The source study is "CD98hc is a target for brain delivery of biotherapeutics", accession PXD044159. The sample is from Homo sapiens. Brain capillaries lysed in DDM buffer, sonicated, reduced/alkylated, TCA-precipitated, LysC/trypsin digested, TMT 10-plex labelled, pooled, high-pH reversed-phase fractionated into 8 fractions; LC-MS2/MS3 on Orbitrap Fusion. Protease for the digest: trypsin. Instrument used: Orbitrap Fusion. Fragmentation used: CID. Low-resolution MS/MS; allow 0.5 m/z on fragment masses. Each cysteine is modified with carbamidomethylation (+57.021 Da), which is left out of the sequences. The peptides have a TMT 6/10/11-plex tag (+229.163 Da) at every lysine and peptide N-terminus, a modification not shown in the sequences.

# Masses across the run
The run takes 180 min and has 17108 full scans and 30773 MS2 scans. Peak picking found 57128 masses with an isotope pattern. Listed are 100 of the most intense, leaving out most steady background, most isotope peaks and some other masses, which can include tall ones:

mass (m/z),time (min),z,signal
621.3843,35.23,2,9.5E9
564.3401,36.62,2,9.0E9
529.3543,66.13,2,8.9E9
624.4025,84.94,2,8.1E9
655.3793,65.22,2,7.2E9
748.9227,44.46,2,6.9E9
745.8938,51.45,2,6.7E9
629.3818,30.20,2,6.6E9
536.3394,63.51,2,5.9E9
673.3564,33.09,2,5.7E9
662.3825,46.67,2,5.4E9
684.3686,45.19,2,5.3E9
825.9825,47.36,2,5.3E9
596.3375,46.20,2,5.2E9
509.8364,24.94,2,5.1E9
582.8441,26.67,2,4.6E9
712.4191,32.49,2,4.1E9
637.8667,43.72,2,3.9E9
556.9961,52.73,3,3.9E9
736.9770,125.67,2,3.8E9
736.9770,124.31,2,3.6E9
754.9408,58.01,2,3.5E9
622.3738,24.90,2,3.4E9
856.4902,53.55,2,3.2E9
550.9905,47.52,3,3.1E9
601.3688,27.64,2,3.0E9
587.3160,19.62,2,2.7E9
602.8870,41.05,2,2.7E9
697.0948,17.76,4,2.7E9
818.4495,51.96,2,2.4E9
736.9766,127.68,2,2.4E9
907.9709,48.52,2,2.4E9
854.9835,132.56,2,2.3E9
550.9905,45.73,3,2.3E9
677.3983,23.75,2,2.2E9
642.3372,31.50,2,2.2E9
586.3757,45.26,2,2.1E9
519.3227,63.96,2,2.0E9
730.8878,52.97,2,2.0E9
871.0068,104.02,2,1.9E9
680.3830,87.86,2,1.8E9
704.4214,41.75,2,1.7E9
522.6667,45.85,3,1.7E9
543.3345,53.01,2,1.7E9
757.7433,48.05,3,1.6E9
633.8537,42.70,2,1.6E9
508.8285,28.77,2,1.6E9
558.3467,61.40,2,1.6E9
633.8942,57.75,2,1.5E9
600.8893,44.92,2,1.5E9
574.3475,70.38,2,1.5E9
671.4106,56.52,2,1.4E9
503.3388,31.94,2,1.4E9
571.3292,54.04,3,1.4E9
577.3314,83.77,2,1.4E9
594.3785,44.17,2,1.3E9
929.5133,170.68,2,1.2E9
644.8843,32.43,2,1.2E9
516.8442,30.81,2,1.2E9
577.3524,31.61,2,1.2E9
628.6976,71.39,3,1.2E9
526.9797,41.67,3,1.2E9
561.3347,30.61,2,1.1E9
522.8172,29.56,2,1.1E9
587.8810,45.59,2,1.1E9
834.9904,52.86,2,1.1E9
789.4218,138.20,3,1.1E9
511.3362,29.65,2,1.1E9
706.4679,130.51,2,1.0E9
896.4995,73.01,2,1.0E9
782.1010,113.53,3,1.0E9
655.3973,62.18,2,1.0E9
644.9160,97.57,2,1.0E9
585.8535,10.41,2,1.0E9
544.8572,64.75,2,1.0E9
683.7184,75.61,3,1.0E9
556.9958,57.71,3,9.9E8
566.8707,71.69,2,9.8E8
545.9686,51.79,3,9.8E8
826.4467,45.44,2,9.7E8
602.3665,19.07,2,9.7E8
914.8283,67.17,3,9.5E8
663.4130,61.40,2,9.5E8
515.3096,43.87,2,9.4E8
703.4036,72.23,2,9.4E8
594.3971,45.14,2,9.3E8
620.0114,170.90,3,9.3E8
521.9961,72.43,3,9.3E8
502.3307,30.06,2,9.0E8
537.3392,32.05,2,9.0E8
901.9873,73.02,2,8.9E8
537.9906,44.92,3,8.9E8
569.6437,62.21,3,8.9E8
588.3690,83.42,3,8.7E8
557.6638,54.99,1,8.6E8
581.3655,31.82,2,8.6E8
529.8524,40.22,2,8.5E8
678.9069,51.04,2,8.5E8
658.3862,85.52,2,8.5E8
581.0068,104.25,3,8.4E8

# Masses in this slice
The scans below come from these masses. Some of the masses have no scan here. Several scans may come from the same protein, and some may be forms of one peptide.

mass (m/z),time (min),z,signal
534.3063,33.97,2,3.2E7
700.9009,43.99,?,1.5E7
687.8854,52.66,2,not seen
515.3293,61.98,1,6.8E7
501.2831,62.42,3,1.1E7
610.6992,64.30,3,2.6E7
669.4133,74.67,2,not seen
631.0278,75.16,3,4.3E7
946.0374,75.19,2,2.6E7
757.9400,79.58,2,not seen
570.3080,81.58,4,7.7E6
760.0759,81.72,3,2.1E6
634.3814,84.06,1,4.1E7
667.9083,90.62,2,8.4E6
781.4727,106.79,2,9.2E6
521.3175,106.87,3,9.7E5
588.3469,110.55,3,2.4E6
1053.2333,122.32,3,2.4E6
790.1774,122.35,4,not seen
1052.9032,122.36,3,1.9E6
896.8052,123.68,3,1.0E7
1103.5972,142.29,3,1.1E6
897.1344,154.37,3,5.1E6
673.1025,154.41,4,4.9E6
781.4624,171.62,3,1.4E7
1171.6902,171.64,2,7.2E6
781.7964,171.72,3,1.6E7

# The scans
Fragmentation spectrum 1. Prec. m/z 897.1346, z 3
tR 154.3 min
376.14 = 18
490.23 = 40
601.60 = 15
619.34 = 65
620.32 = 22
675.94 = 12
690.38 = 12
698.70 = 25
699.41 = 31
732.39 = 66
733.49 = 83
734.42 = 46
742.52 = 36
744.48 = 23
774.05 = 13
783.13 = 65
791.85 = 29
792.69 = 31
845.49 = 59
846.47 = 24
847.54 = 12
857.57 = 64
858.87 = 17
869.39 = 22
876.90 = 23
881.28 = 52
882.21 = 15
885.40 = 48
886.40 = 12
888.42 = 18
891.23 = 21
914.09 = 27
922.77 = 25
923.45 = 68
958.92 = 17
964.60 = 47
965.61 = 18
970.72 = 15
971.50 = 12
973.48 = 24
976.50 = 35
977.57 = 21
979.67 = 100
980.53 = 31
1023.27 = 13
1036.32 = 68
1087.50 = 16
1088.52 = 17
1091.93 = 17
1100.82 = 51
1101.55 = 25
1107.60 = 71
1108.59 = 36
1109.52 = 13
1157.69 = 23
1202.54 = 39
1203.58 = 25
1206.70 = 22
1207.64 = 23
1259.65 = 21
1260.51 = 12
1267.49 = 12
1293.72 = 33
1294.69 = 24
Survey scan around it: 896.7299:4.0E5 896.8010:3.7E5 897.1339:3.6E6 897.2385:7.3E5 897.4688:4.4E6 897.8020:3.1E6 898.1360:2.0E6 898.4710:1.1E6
Match: QTWTVQNN(deam)GHSVMMLLENK
Estimated probability: 80%
Lower-ranked matches: QTWTVQN(deam)NGHSVMMLLENK [10%]
From: Carbonic anhydrase 4 (CA4, P22748)
Assignments, assuming the first: 376.14 [y1], 490.23 [y2], 619.34 [y3], 620.32 [y3 M+1], 698.70 [b10++], 732.39 [y4], 733.49 [b11-H2O++], 742.52 [b11++], 744.48 [y11++ or y17+++], 791.85 [b12++], 845.49 [y5], 846.47 [y5 M+1], 857.57 [b13++], 858.87 [y13++], 891.23 [parent-H2O+++], 914.09 [b14-H2O++ or y14-H2O++], 922.77 [b14++ or y14++], 973.48 [b6], 976.50 [y6], 977.57 [y6 M+1], 979.67 [b15++], 1023.27 [y16++], 1036.32 [b16++], 1087.50 [b7], 1100.82 [b17++], 1107.60 [y7], 1108.59 [y7 M+1], 1157.69 [b18++ or y18-H2O++], 1202.54 [b8], 1203.58 [b8 M+1], 1206.70 [y8], 1259.65 [b9], 1260.51 [b9 M+1], 1293.72 [y9], 1294.69 [y9 M+1]

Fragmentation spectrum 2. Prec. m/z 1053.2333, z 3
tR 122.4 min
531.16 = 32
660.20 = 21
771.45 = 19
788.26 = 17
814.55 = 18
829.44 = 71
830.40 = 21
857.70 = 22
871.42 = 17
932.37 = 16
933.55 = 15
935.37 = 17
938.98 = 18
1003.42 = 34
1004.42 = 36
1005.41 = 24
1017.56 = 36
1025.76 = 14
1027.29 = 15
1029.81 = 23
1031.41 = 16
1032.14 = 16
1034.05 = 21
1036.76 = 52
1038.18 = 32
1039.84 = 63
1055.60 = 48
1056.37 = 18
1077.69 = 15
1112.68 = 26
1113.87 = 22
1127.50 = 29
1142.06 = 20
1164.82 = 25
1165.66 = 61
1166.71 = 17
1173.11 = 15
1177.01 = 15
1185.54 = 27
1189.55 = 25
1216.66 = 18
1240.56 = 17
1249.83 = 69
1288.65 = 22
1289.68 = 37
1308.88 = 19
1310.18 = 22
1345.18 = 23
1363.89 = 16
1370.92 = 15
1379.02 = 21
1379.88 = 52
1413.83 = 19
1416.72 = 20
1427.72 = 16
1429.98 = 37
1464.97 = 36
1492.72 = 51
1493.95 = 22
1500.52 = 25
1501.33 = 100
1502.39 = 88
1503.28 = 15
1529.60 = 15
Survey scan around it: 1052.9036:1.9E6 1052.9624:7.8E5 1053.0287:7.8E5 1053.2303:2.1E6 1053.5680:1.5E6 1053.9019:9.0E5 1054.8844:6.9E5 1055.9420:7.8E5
Match: AVMEQSGAWVQLSQ(deam)KPEGINLQER
Estimated probability: 65%
Lower-ranked matches: AVMEQSGAWVQLSQKPEGINLQER isolated at M+1 [20%]; AVMEQSGAWVQLSQKPEGIN(deam)LQER [5%]
From: RNA-binding protein Nova-2 (NOVA2, Q9UNW9)
Assignments, assuming the first: 531.16 [b3], 660.20 [b4], 771.45 [b5-NH3 or y11++], 788.26 [b5], 829.44 [y7], 830.40 [y7 M+1], 871.42 [y13++], 932.37 [b7], 935.37 [y14++], 1003.42 [b8], 1055.60 [y9], 1142.06 [y18++], 1185.54 [y19++], 1189.55 [b9], 1249.83 [y20++], 1288.65 [b10], 1363.89 [b21++], 1379.88 [y22++], 1416.72 [b11], 1427.72 [b22++], 1492.72 [b23++], 1529.60 [b12]

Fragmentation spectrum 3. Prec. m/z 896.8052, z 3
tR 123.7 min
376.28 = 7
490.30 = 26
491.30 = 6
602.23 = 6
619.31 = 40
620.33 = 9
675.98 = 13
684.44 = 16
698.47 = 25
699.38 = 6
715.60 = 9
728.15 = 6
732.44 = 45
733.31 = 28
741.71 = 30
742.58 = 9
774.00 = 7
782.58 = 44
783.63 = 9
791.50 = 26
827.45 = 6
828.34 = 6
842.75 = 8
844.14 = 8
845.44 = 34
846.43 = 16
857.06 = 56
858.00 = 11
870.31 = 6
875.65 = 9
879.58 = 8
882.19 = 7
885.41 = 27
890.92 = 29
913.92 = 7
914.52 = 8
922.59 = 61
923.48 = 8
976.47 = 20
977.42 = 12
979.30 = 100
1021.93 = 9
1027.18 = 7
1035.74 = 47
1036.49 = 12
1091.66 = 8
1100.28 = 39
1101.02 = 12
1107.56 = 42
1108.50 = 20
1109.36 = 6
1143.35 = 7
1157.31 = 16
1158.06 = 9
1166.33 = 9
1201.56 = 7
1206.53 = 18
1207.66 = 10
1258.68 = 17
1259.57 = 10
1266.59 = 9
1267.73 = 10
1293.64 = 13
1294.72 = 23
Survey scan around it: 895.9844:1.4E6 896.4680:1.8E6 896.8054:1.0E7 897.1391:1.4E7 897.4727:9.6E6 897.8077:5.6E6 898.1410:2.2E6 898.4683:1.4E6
Match: QTWTVQNNGHSVMMLLENK
Estimated probability: 99%
Lower-ranked matches: none
From: Carbonic anhydrase 4 (CA4, P22748)
Assignments: 376.28 [y1], 490.30 [y2], 491.30 [y2 M+1], 602.23 [y3-NH3], 619.31 [y3], 620.33 [y3 M+1], 698.47 [b10++], 732.44 [y4], 741.71 [b11++], 782.58 [b12-H2O++], 791.50 [b12++], 845.44 [y5 or b5], 857.06 [b13++], 890.92 [parent-H2O+++], 922.59 [y14++ or b14++], 976.47 [y6], 977.42 [y6 M+1], 979.30 [b15++], 1035.74 [b16++], 1100.28 [b17++], 1107.56 [y7], 1108.50 [y7 M+1], 1157.31 [b18++ or y18-H2O++], 1166.33 [y18++], 1201.56 [b8], 1206.53 [y8], 1207.66 [y8 M+1], 1258.68 [b9], 1259.57 [b9 M+1], 1293.64 [y9]

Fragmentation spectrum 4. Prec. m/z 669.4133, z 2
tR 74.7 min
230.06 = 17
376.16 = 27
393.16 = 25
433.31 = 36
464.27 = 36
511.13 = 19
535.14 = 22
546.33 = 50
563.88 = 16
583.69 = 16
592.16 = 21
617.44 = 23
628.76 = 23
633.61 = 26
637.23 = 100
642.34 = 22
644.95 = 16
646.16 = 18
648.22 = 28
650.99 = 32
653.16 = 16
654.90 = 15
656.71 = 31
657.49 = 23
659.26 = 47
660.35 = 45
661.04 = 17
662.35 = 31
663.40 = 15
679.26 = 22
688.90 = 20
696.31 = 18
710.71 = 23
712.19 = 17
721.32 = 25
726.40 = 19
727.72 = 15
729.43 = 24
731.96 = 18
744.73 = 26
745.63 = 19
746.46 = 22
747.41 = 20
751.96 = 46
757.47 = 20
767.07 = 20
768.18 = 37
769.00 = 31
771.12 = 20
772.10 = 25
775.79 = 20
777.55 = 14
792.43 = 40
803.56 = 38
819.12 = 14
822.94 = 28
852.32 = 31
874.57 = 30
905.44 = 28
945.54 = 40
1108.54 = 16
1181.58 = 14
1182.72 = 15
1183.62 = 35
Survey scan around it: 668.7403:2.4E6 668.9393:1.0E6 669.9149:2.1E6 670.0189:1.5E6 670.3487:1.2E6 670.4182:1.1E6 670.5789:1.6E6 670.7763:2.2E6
Match: YAAGSIIGK
Estimated probability: 99%
Lower-ranked matches: none
From: RNA-binding protein Nova-2 (NOVA2, Q9UNW9) (or a close relative)
Assignments: 376.16 [y1], 393.16 [b1], 433.31 [y2], 464.27 [b2], 535.14 [b3], 546.33 [y3], 592.16 [b4], 659.26 [y4], 679.26 [b5], 729.43 [y5-NH3], 746.46 [y5], 792.43 [b6], 803.56 [y6], 874.57 [y7], 905.44 [b7], 945.54 [y8]

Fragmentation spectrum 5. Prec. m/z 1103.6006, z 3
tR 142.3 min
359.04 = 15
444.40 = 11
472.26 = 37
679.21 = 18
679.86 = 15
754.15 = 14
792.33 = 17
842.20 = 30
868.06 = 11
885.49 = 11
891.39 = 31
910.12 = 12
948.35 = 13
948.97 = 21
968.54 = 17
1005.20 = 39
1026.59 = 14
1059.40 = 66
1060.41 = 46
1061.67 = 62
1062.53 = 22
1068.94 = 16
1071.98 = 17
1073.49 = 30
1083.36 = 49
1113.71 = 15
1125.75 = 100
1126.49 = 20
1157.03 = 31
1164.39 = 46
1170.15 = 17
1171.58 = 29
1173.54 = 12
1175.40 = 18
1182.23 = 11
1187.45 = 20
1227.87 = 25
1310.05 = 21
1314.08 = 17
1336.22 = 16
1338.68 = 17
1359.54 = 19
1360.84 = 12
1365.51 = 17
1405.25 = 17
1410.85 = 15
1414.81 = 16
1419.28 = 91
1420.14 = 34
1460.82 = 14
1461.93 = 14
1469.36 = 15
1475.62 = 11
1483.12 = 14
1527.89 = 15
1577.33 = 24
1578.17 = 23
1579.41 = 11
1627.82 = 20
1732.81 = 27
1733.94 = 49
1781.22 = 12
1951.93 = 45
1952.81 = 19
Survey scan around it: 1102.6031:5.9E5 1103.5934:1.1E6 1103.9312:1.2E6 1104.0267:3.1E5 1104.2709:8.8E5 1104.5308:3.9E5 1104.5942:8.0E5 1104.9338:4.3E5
Match: EIPQAMTKPEVVNILQPQTTMNPDR
Estimated probability: 99%
Lower-ranked matches: none
From: RNA-binding protein Nova-2 (NOVA2, Q9UNW9)
Assignments: 359.04 [b1], 444.40 [a2], 472.26 [b2], 679.86 [b8++], 792.33 [b10++], 842.20 [b11++], 891.39 [b12++], 948.97 [b13++], 1005.20 [b14++], 1059.40 [y9], 1060.41 [y9 M+1], 1061.67 [b15++], 1125.75 [b16++], 1187.45 [y10], 1405.25 [b21++], 1419.28 [y23++], 1475.62 [y24++], 1527.89 [y13], 1951.93 [y17], 1952.81 [y17 M+1]

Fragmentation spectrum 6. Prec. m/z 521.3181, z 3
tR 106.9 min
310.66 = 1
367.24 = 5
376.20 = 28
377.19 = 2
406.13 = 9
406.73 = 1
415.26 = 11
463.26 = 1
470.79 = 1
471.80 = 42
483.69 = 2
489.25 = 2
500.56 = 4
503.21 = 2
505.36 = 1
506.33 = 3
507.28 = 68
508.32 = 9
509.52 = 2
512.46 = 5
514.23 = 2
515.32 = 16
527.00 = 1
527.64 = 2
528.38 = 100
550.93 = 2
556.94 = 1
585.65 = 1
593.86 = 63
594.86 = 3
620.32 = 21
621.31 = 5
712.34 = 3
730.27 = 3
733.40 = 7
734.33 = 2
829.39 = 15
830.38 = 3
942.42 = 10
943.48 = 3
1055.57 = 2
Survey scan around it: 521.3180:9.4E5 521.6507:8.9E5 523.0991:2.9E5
Match: AVDQSVLLMK
Estimated probability: 99%
Lower-ranked matches: none
From: Alpha-2-macroglobulin (A2M, P01023) (or a close relative)
Assignments: 367.24 [y4++], 376.20 [y1], 377.19 [y1 M+1], 406.13 [b6-H2O++], 415.26 [b6++], 471.80 [b7++], 507.28 [y2], 508.32 [y2 M+1], 528.38 [b8++], 593.86 [b9++], 620.32 [y3], 621.31 [y3 M+1], 712.34 [b5-H2O], 730.27 [b5], 733.40 [y4], 734.33 [y4 M+1], 829.39 [b6], 830.38 [b6 M+1], 942.42 [b7], 943.48 [b7 M+1], 1055.57 [b8]

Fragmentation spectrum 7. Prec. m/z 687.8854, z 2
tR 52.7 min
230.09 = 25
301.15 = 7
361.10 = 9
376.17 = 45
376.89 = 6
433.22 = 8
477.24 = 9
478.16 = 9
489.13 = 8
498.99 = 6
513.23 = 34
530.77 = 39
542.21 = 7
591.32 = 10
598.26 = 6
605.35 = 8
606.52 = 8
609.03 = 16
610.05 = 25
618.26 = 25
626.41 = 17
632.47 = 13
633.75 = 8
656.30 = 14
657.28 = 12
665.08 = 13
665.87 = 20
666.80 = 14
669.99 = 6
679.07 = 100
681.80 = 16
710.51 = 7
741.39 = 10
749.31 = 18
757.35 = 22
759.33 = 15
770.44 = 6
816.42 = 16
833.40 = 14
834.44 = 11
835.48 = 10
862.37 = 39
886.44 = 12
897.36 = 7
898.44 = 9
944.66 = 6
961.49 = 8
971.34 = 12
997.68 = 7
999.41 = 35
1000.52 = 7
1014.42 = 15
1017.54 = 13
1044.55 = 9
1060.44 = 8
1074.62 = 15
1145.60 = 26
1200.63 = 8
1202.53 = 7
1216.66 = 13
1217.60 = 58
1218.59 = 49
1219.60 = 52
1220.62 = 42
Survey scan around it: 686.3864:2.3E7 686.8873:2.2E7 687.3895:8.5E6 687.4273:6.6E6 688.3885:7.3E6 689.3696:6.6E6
Match: MQEMLHK
Estimated probability: 99%
Lower-ranked matches: none
From: Septin-4 (SEPTIN4, O43236)
Assignments: 361.10 [b1], 376.17 [y1], 489.13 [b2], 513.23 [y2], 618.26 [b3], 626.41 [y3], 679.07 [parent-H2O++], 749.31 [b4], 757.35 [y4], 862.37 [b5], 886.44 [y5], 999.41 [b6], 1000.52 [b6 M+1], 1014.42 [y6]

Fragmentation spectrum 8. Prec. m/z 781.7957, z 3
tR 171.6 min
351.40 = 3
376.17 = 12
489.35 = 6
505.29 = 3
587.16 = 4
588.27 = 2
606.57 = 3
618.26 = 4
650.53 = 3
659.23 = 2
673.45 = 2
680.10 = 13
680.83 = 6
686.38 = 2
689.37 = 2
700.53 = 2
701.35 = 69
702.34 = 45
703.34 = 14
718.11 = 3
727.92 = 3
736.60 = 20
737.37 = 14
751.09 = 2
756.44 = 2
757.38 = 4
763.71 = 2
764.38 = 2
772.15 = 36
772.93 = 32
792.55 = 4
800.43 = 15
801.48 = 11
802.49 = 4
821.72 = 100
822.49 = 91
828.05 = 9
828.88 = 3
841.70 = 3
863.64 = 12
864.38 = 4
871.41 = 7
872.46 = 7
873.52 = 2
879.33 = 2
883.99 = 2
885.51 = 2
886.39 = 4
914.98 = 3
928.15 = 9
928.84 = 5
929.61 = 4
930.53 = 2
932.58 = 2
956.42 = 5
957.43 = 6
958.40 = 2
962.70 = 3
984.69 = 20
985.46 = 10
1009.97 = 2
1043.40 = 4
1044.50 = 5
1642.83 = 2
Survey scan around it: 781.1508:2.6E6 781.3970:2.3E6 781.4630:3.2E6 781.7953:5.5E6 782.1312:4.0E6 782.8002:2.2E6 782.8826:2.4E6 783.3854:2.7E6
Match: VSVQLEASPAFLAVPVEK isolated at M+1
Estimated probability: 85%
Lower-ranked matches: VSVQ(deam)LEASPAFLAVPVEK [5%]
From: Alpha-2-macroglobulin (A2M, P01023)
Assignments, assuming the first: 376.17 [y1], 505.29 [y2], 650.53 [y10++], 680.10 [b11++], 701.35 [y4], 736.60 [b12++], 756.44 [b5], 772.15 [b13++], 800.43 [y5], 821.72 [b14++], 871.41 [y6], 885.51 [b6], 914.98 [y15++], 956.42 [b7], 984.69 [y7], 1043.40 [b8]

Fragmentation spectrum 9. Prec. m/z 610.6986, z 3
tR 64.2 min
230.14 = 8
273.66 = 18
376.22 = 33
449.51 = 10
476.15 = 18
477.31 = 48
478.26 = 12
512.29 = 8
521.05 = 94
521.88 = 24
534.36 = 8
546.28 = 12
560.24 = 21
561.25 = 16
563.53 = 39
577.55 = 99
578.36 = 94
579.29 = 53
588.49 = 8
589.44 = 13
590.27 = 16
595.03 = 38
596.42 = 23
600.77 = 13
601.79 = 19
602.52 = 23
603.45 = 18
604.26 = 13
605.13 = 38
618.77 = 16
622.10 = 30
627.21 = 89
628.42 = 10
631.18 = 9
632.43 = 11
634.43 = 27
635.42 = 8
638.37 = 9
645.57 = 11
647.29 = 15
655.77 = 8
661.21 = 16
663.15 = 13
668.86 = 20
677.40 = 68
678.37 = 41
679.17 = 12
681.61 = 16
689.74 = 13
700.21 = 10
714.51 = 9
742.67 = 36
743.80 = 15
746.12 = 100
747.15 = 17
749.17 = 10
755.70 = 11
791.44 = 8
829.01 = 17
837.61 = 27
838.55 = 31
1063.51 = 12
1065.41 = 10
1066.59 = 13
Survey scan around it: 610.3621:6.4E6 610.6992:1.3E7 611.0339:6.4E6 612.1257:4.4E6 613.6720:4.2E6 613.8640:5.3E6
Match: DRQSPINIVTTK
Estimated probability: 99%
Lower-ranked matches: none
From: Carbonic anhydrase 4 (CA4, P22748)
Assignments: 376.22 [y1], 477.31 [y2], 478.26 [y2 M+1], 521.05 [b7++], 560.24 [y3-H2O], 577.55 [b8++], 601.79 [y9++], 627.21 [b9++], 677.40 [y4]

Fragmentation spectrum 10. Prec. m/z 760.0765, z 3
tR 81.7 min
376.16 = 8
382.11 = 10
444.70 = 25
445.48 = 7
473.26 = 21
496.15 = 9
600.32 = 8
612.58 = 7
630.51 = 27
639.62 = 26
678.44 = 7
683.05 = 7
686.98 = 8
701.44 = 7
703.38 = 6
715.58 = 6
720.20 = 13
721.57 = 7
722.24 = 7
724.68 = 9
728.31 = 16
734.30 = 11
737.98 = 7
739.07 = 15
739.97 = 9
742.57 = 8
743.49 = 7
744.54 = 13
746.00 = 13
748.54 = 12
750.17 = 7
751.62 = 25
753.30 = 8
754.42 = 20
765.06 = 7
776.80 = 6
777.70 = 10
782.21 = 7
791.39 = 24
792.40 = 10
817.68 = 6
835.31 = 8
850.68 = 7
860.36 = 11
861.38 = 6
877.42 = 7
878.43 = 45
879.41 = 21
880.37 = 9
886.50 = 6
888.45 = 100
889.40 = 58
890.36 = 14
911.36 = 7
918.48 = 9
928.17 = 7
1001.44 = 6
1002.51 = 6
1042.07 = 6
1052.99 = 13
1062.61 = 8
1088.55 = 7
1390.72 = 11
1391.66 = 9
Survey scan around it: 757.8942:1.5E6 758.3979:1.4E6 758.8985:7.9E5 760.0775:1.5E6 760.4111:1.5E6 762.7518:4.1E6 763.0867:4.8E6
Match: VDLSFSPSQSLPASHAHLR
Estimated probability: 99%
Lower-ranked matches: none
From: Alpha-2-macroglobulin (A2M, P01023)
Assignments: 444.70 [y8++], 496.15 [y4], 630.51 [b10-H2O++], 639.62 [b10++], 686.98 [b11-H2O++], 703.38 [y6-NH3], 744.54 [y14++ or b12++], 754.42 [parent-H2O+++], 791.39 [y7 or b5], 860.36 [b6-H2O], 878.43 [b6], 879.41 [b6 M+1], 888.45 [y8], 889.40 [y8 M+1], 1001.44 [y9], 1052.99 [b18++], 1062.61 [b8], 1088.55 [y10], 1390.72 [b11], 1391.66 [b11 M+1]

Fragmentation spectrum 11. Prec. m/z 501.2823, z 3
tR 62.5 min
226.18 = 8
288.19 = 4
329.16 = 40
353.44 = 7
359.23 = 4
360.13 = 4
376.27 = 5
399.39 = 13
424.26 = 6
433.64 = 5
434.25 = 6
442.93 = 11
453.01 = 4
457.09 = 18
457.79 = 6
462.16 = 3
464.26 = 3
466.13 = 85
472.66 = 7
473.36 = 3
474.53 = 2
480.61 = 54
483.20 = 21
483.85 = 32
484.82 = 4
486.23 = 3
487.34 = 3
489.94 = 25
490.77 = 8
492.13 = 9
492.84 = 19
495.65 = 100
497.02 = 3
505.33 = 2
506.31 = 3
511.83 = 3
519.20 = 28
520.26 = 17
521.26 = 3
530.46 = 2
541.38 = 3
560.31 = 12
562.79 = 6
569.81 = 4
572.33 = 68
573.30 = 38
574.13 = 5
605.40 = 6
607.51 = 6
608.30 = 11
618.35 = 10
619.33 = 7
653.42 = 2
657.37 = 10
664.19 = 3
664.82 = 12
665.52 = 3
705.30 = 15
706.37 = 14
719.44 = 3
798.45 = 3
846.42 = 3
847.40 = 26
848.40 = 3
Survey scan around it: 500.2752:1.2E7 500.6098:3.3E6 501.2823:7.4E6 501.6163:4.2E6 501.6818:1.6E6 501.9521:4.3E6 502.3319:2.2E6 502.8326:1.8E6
Match: VTAAPQSVCALR
Estimated probability: 99%
Lower-ranked matches: none
From: Alpha-2-macroglobulin (A2M, P01023)
Assignments: 288.19 [y2], 329.16 [b1], 359.23 [y3], 399.39 [b6++], 442.93 [b7++], 466.13 [y8++], 473.36 [a3], 483.20 [b8-H2O++ or b3-H2O], 492.13 [b8++ or y9-H2O++], 519.20 [y4], 572.33 [b4 or b9++], 608.30 [b10++], 618.35 [y5], 664.82 [b11++], 705.30 [y6]

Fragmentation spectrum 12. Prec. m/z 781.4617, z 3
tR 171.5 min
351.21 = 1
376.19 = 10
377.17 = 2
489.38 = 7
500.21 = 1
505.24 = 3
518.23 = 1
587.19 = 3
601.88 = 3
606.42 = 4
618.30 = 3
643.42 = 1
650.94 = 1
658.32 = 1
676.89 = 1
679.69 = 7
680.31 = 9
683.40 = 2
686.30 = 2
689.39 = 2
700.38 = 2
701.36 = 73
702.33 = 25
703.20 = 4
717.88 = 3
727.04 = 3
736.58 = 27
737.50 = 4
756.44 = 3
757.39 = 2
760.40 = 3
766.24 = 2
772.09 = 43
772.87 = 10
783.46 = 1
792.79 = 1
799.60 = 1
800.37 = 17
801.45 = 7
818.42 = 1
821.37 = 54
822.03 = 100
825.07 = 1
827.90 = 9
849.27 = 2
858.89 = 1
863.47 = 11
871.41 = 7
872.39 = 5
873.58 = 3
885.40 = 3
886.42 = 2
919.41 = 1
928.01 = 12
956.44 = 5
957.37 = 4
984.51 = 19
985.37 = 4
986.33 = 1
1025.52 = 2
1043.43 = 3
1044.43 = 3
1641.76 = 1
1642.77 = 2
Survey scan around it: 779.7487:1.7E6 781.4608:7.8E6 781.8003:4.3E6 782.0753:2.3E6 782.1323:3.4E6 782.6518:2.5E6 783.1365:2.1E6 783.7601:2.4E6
Match: VSVQLEASPAFLAVPVEK
Estimated probability: 99%
Lower-ranked matches: none
From: Alpha-2-macroglobulin (A2M, P01023)
Assignments: 376.19 [y1], 377.17 [y1 M+1], 505.24 [y2], 587.19 [y3-NH3], 601.88 [y9++], 606.42 [b10++], 680.31 [b11++], 701.36 [y4], 702.33 [y4 M+1], 736.58 [b12++], 756.44 [b5], 757.39 [b5 M+1], 772.09 [b13++], 800.37 [y5], 801.45 [y5 M+1], 821.37 [b14++], 871.41 [y6], 872.39 [y6 M+1], 885.40 [b6], 886.42 [b6 M+1], 956.44 [b7], 957.37 [b7 M+1], 984.51 [y7], 985.37 [y7 M+1], 1025.52 [b8-H2O], 1043.43 [b8]

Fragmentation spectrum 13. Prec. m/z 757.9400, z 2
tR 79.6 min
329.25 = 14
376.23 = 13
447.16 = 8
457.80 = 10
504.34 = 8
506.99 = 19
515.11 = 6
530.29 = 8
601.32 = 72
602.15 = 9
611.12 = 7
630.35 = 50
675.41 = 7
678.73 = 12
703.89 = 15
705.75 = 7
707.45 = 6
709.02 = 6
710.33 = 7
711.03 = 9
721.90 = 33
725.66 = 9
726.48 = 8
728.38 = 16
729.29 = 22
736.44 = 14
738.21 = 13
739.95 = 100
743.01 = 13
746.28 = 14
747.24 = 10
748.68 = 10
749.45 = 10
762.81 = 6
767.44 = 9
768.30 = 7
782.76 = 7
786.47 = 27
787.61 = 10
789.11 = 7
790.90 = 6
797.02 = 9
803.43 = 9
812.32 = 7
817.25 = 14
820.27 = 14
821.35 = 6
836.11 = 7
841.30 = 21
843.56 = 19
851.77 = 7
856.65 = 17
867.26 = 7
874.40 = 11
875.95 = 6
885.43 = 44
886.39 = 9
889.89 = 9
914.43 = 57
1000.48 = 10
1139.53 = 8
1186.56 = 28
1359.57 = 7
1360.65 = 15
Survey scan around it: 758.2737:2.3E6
Match: VWDVGQPGAK
Estimated probability: 99%
Lower-ranked matches: none
From: Transducin-like enhancer protein 2 (TLE2, Q04725)
Assignments: 329.25 [b1], 376.23 [y1], 447.16 [y2], 504.34 [y3], 515.11 [b2], 601.32 [y4], 630.35 [b3], 729.29 [b4 or y5], 748.68 [parent-H2O++], 786.47 [y6 or b5], 885.43 [y7], 886.39 [y7 M+1], 914.43 [b6], 1000.48 [y8], 1139.53 [b9], 1186.56 [y9]

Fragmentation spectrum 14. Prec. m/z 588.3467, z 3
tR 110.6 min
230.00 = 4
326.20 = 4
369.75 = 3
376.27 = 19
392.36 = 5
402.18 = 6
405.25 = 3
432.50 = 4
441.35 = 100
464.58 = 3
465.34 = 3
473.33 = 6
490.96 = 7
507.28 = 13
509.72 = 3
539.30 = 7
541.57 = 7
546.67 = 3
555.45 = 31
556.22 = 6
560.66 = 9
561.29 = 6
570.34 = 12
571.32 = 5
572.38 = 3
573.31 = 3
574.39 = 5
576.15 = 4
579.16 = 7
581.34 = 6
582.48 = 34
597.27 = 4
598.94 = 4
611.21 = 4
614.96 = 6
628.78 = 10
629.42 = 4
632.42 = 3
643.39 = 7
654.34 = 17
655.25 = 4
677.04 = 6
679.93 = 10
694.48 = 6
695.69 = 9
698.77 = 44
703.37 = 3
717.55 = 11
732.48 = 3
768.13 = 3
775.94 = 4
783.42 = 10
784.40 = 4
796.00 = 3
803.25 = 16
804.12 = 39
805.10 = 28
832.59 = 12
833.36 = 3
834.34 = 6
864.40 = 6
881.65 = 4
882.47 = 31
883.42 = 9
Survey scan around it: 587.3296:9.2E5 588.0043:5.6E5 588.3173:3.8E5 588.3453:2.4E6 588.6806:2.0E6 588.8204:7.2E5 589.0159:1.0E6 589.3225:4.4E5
Match: GLRPLDVEFMK
Estimated probability: 98%
Lower-ranked matches: none
From: Septin-4 (SEPTIN4, O43236)
Assignments: 376.27 [y1], 441.35 [b6++], 507.28 [y2], 539.30 [b3-NH3], 555.45 [b8++], 582.48 [parent-H2O+++], 628.78 [b9++], 654.34 [y3], 655.25 [y3 M+1], 694.48 [b10++], 783.42 [y4], 784.40 [y4 M+1], 881.65 [b6], 882.47 [y5], 883.42 [y5 M+1]

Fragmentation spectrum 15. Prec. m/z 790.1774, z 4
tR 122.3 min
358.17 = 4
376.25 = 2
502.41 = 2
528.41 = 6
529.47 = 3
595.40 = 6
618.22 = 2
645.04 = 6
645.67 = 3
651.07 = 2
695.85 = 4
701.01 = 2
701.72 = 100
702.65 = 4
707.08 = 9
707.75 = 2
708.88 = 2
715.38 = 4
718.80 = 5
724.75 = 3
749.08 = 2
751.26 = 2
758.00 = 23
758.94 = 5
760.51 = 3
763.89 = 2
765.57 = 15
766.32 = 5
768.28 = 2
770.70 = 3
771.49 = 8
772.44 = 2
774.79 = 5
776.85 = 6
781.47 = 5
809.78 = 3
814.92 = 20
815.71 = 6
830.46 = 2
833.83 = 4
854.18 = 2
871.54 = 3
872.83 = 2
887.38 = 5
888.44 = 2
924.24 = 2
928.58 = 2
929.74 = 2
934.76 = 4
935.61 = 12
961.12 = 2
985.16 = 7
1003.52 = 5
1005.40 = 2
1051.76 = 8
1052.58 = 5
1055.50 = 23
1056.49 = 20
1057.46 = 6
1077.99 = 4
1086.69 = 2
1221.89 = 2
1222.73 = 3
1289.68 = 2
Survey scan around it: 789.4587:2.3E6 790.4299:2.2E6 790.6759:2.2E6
Match: AVMEQSGAWVQLSQKPEGINLQ(deam)ER
Estimated probability: 35%
Lower-ranked matches: AVMEQSGAWVQLSQKPEGIN(deam)LQER [25%]; AVMEQSGAWVQLSQ(deam)KPEGINLQER [20%]; other [20%]
From: RNA-binding protein Nova-2 (NOVA2, Q9UNW9), if the peptide is right
Assignments, assuming the first: 701.72 [b15+++], 765.57 [b12++], 814.92 [y12++], 830.46 [y7], 871.54 [y13++], 935.61 [y14++], 985.16 [y15++], 1003.52 [b8], 1051.76 [b15++]

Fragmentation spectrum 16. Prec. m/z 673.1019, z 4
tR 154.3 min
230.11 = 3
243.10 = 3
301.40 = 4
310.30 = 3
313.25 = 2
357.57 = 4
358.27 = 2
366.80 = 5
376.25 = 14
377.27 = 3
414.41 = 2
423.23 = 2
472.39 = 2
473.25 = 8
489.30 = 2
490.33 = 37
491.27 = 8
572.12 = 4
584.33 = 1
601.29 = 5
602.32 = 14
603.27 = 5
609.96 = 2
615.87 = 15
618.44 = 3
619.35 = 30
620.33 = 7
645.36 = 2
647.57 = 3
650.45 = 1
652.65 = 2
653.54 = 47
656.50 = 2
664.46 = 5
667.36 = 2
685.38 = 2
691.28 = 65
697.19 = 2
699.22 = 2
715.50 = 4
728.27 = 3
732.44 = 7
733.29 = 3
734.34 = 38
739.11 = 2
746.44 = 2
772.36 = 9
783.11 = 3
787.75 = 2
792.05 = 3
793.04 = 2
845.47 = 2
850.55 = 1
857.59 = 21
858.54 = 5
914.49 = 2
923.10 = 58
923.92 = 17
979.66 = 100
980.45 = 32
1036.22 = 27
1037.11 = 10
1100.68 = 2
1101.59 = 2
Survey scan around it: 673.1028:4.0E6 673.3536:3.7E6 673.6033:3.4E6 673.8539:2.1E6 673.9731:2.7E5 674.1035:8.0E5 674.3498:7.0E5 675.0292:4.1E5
Compared with scan 3, the neutral mass is about 0.98 Da heavier. Shared peaks include scan 3's b15++, b16++, y1, y2, y3 and y4.
Match: QTWTVQNN(deam)GHSVMMLLENK
Estimated probability: 50%
Lower-ranked matches: QTWTVQ(deam)NNGHSVMMLLENK [25%]; QTWTVQN(deam)NGHSVMMLLENK [10%]; other [15%]
From: Carbonic anhydrase 4 (CA4, P22748)
Assignments, assuming the first: 310.30 [y3++], 366.80 [y4++], 376.25 [y1], 377.27 [y1 M+1], 473.25 [y2-NH3], 490.33 [y2], 491.27 [y2 M+1], 601.29 [y3-H2O], 602.32 [y3-NH3], 603.27 [y3-NH3 M+1], 615.87 [y14+++], 619.35 [y3], 620.33 [y3 M+1], 647.57 [y9++], 715.50 [y4-NH3], 732.44 [y4], 733.29 [y4 M+1], 746.44 [b4], 792.05 [b12++], 857.59 [b13++], 923.10 [y14++ or b14++], 979.66 [b15++], 1036.22 [b16++]

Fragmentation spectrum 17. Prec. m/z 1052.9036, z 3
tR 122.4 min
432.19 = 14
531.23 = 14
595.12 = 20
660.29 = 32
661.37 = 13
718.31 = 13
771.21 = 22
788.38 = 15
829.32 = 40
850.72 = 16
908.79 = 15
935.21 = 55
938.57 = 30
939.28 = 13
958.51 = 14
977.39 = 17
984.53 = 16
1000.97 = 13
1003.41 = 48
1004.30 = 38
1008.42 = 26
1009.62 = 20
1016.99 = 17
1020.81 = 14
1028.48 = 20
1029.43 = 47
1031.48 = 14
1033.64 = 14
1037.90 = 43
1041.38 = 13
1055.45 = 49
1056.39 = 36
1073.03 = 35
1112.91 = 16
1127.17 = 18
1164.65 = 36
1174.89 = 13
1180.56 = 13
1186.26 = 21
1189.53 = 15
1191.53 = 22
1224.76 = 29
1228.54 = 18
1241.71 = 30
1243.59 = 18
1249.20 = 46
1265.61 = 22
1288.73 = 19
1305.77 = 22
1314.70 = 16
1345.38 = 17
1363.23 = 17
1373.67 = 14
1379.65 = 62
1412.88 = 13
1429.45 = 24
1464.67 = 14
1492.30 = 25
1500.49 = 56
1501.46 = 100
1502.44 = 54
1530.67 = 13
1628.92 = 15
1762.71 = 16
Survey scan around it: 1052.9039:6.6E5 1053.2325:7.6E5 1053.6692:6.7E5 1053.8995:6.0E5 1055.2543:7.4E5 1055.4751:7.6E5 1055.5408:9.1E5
Match: AVMEQSGAWVQLSQKPEGINLQER
Estimated probability: 99%
Lower-ranked matches: none
From: RNA-binding protein Nova-2 (NOVA2, Q9UNW9)
Assignments: 432.19 [y3], 531.23 [b3], 660.29 [b4], 661.37 [b4 M+1], 771.21 [b5-NH3 or y11++], 788.38 [b5], 829.32 [y7], 935.21 [y14++], 958.51 [y8], 984.53 [y15++], 1003.41 [b8], 1004.30 [b8 M+1], 1055.45 [y9], 1056.39 [y9 M+1], 1112.91 [y17++], 1164.65 [b17++], 1189.53 [b9], 1249.20 [y20++], 1288.73 [b10], 1363.23 [b21++], 1379.65 [y22++], 1412.88 [y10]

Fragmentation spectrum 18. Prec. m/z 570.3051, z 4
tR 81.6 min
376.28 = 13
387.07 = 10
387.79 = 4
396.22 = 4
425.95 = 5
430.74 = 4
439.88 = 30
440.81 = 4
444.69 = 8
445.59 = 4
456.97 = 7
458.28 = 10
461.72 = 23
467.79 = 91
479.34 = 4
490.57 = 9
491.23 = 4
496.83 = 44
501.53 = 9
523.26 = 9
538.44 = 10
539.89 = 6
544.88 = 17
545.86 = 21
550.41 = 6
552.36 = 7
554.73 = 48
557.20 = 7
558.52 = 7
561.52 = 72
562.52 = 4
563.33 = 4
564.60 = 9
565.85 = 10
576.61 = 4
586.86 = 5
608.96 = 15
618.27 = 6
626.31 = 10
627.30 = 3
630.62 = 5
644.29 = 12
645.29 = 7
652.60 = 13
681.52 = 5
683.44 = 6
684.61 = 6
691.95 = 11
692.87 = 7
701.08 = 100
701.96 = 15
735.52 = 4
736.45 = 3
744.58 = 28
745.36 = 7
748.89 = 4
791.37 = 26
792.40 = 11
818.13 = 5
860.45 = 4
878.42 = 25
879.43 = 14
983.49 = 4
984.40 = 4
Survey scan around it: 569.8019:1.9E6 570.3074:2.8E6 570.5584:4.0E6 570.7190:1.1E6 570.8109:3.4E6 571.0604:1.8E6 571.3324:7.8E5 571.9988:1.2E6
Match: VDLSFSPSQSLPASHAHLR
Estimated probability: 90%
Lower-ranked matches: none
From: Alpha-2-macroglobulin (A2M, P01023)
Assignments: 444.69 [y8++], 467.79 [y13+++], 496.83 [y14+++], 501.53 [y9++], 544.88 [y10++], 545.86 [y15+++], 557.20 [b3], 565.85 [parent-H2O++++], 608.96 [y11++], 626.31 [b4-H2O], 627.30 [b4-H2O M+1], 644.29 [b4], 652.60 [y12++], 691.95 [y13-H2O++], 701.08 [y13++], 744.58 [y14++ or b12++], 791.37 [y7 or b5], 860.45 [b6-H2O], 878.42 [b6], 879.43 [b6 M+1]

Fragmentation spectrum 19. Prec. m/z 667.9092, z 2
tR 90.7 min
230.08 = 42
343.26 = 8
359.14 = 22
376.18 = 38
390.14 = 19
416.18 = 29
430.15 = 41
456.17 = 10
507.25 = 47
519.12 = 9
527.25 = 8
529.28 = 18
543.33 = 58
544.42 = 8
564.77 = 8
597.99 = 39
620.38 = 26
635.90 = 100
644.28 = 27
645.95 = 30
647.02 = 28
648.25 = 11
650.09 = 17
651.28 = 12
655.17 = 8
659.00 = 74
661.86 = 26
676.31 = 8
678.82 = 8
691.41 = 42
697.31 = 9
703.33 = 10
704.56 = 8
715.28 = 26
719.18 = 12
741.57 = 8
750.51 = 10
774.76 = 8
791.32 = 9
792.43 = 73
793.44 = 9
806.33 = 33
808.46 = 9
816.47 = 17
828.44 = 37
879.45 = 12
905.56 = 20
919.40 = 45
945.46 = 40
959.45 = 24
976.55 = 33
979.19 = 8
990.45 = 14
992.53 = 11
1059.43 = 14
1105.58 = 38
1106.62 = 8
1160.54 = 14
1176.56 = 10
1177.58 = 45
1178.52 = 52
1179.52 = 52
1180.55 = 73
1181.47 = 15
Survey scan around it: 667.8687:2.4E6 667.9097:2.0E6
Match: EAITAIMK
Estimated probability: 99%
Lower-ranked matches: none
From: Zinc finger protein 638 (ZNF638, Q14966)
Assignments: 359.14 [b1], 376.18 [y1], 430.15 [b2], 507.25 [y2], 543.33 [b3], 544.42 [b3 M+1], 620.38 [y3], 644.28 [b4], 659.00 [parent-H2O++], 691.41 [y4], 697.31 [b5-H2O], 715.28 [b5], 792.43 [y5], 793.44 [y5 M+1], 828.44 [b6], 905.56 [y6], 959.45 [b7], 976.55 [y7]

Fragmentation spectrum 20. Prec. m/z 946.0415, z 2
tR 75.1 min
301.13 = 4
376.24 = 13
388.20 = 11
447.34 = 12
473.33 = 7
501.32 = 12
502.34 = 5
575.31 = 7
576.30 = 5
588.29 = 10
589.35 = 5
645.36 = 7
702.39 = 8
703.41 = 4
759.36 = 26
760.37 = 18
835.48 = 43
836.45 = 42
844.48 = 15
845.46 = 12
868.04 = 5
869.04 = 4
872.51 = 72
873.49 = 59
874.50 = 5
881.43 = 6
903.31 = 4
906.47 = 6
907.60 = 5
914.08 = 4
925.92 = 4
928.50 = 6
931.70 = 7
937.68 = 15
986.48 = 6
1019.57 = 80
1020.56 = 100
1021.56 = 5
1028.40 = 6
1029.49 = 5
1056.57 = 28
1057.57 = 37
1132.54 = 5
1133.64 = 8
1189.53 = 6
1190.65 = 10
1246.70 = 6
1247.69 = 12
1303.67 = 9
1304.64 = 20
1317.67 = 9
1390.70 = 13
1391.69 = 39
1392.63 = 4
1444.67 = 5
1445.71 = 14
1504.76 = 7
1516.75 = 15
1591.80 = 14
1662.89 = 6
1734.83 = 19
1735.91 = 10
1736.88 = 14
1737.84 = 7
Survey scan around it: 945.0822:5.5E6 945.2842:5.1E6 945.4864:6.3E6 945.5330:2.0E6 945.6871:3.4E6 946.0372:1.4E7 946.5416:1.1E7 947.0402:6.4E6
Match: ASISGGGLP(ox)APYQAK
Estimated probability: 90%
Lower-ranked matches: none
From: Carbonic anhydrase 4 (CA4, P22748)
Assignments: 301.13 [b1], 376.24 [y1], 388.20 [b2], 447.34 [y2], 473.33 [a3], 501.32 [b3], 502.34 [b3 M+1], 575.31 [y3], 588.29 [b4], 589.35 [b4 M+1], 645.36 [b5], 702.39 [b6], 703.41 [b6 M+1], 759.36 [b7], 835.48 [y5], 844.48 [a8], 872.51 [b8], 906.47 [y6], 1019.57 [y7], 1056.57 [b10], 1132.54 [y8], 1189.53 [y9], 1246.70 [y10], 1303.67 [y11], 1390.70 [y12], 1444.67 [b13]

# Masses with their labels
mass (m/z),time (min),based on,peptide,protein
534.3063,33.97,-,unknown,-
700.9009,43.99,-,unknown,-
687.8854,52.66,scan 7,MQEMLHK,SEPTIN4
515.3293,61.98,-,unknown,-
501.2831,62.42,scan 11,VTAAPQSVCALR,A2M
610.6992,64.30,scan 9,DRQSPINIVTTK,CA4
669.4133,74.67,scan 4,YAAGSIIGK,NOVA2 (or a close relative)
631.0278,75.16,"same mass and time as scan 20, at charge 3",ASISGGGLP(ox)APYQAK,CA4
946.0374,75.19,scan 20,ASISGGGLP(ox)APYQAK,CA4
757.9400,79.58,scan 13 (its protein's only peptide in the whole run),VWDVGQPGAK,TLE2 (rests on one peptide)
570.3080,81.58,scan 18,VDLSFSPSQSLPASHAHLR,A2M
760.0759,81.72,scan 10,VDLSFSPSQSLPASHAHLR,A2M
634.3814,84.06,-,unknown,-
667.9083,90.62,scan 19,EAITAIMK,ZNF638
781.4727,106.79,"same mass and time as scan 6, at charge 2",AVDQSVLLMK,A2M (or a close relative)
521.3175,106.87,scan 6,AVDQSVLLMK,A2M (or a close relative)
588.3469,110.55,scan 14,GLRPLDVEFMK,SEPTIN4
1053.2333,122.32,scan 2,AVMEQSGAWVQLSQ(deam)KPEGINLQER (modification uncertain),NOVA2
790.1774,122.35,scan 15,AVMEQSGAWVQLSQKPEGINLQ(deam)ER (only a guess),"NOVA2, if the peptide is right"
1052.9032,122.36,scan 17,AVMEQSGAWVQLSQKPEGINLQER,NOVA2
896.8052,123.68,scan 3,QTWTVQNNGHSVMMLLENK,CA4
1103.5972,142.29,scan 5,EIPQAMTKPEVVNILQPQTTMNPDR,NOVA2
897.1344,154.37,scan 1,QTWTVQNN(deam)GHSVMMLLENK (site uncertain),CA4
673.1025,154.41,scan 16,QTWTVQNN(deam)GHSVMMLLENK (site uncertain),CA4
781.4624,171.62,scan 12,VSVQLEASPAFLAVPVEK,A2M
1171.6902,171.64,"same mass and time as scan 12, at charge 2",VSVQLEASPAFLAVPVEK,A2M
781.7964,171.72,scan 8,VSVQLEASPAFLAVPVEK isolated at M+1,A2M

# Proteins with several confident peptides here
- Scans 1, 3, 9, 16 and 20: 3 peptides of Carbonic anhydrase 4 (CA4, P22748). These scans cover residues 49-60 and 79-112 of its 312 residues.
- Scans 2, 4, 5 and 17: 3 peptides of RNA-binding protein Nova-2 (NOVA2, Q9UNW9). These scans cover residues 42-50, 105-129 and 155-178 of its 492 residues. 1 of the peptides could also come from a close relative. Scan 15 may belong here too.
- Scans 6, 8, 10, 11, 12 and 18: 4 peptides of Alpha-2-macroglobulin (A2M, P01023). These scans cover residues 568-608 and 824-841 of its 1474 residues. 1 of the peptides could also come from a close relative.
- Scans 7 and 14: 2 peptides of Septin-4 (SEPTIN4, O43236). These scans cover residues 266-276 and 463-469 of its 478 residues.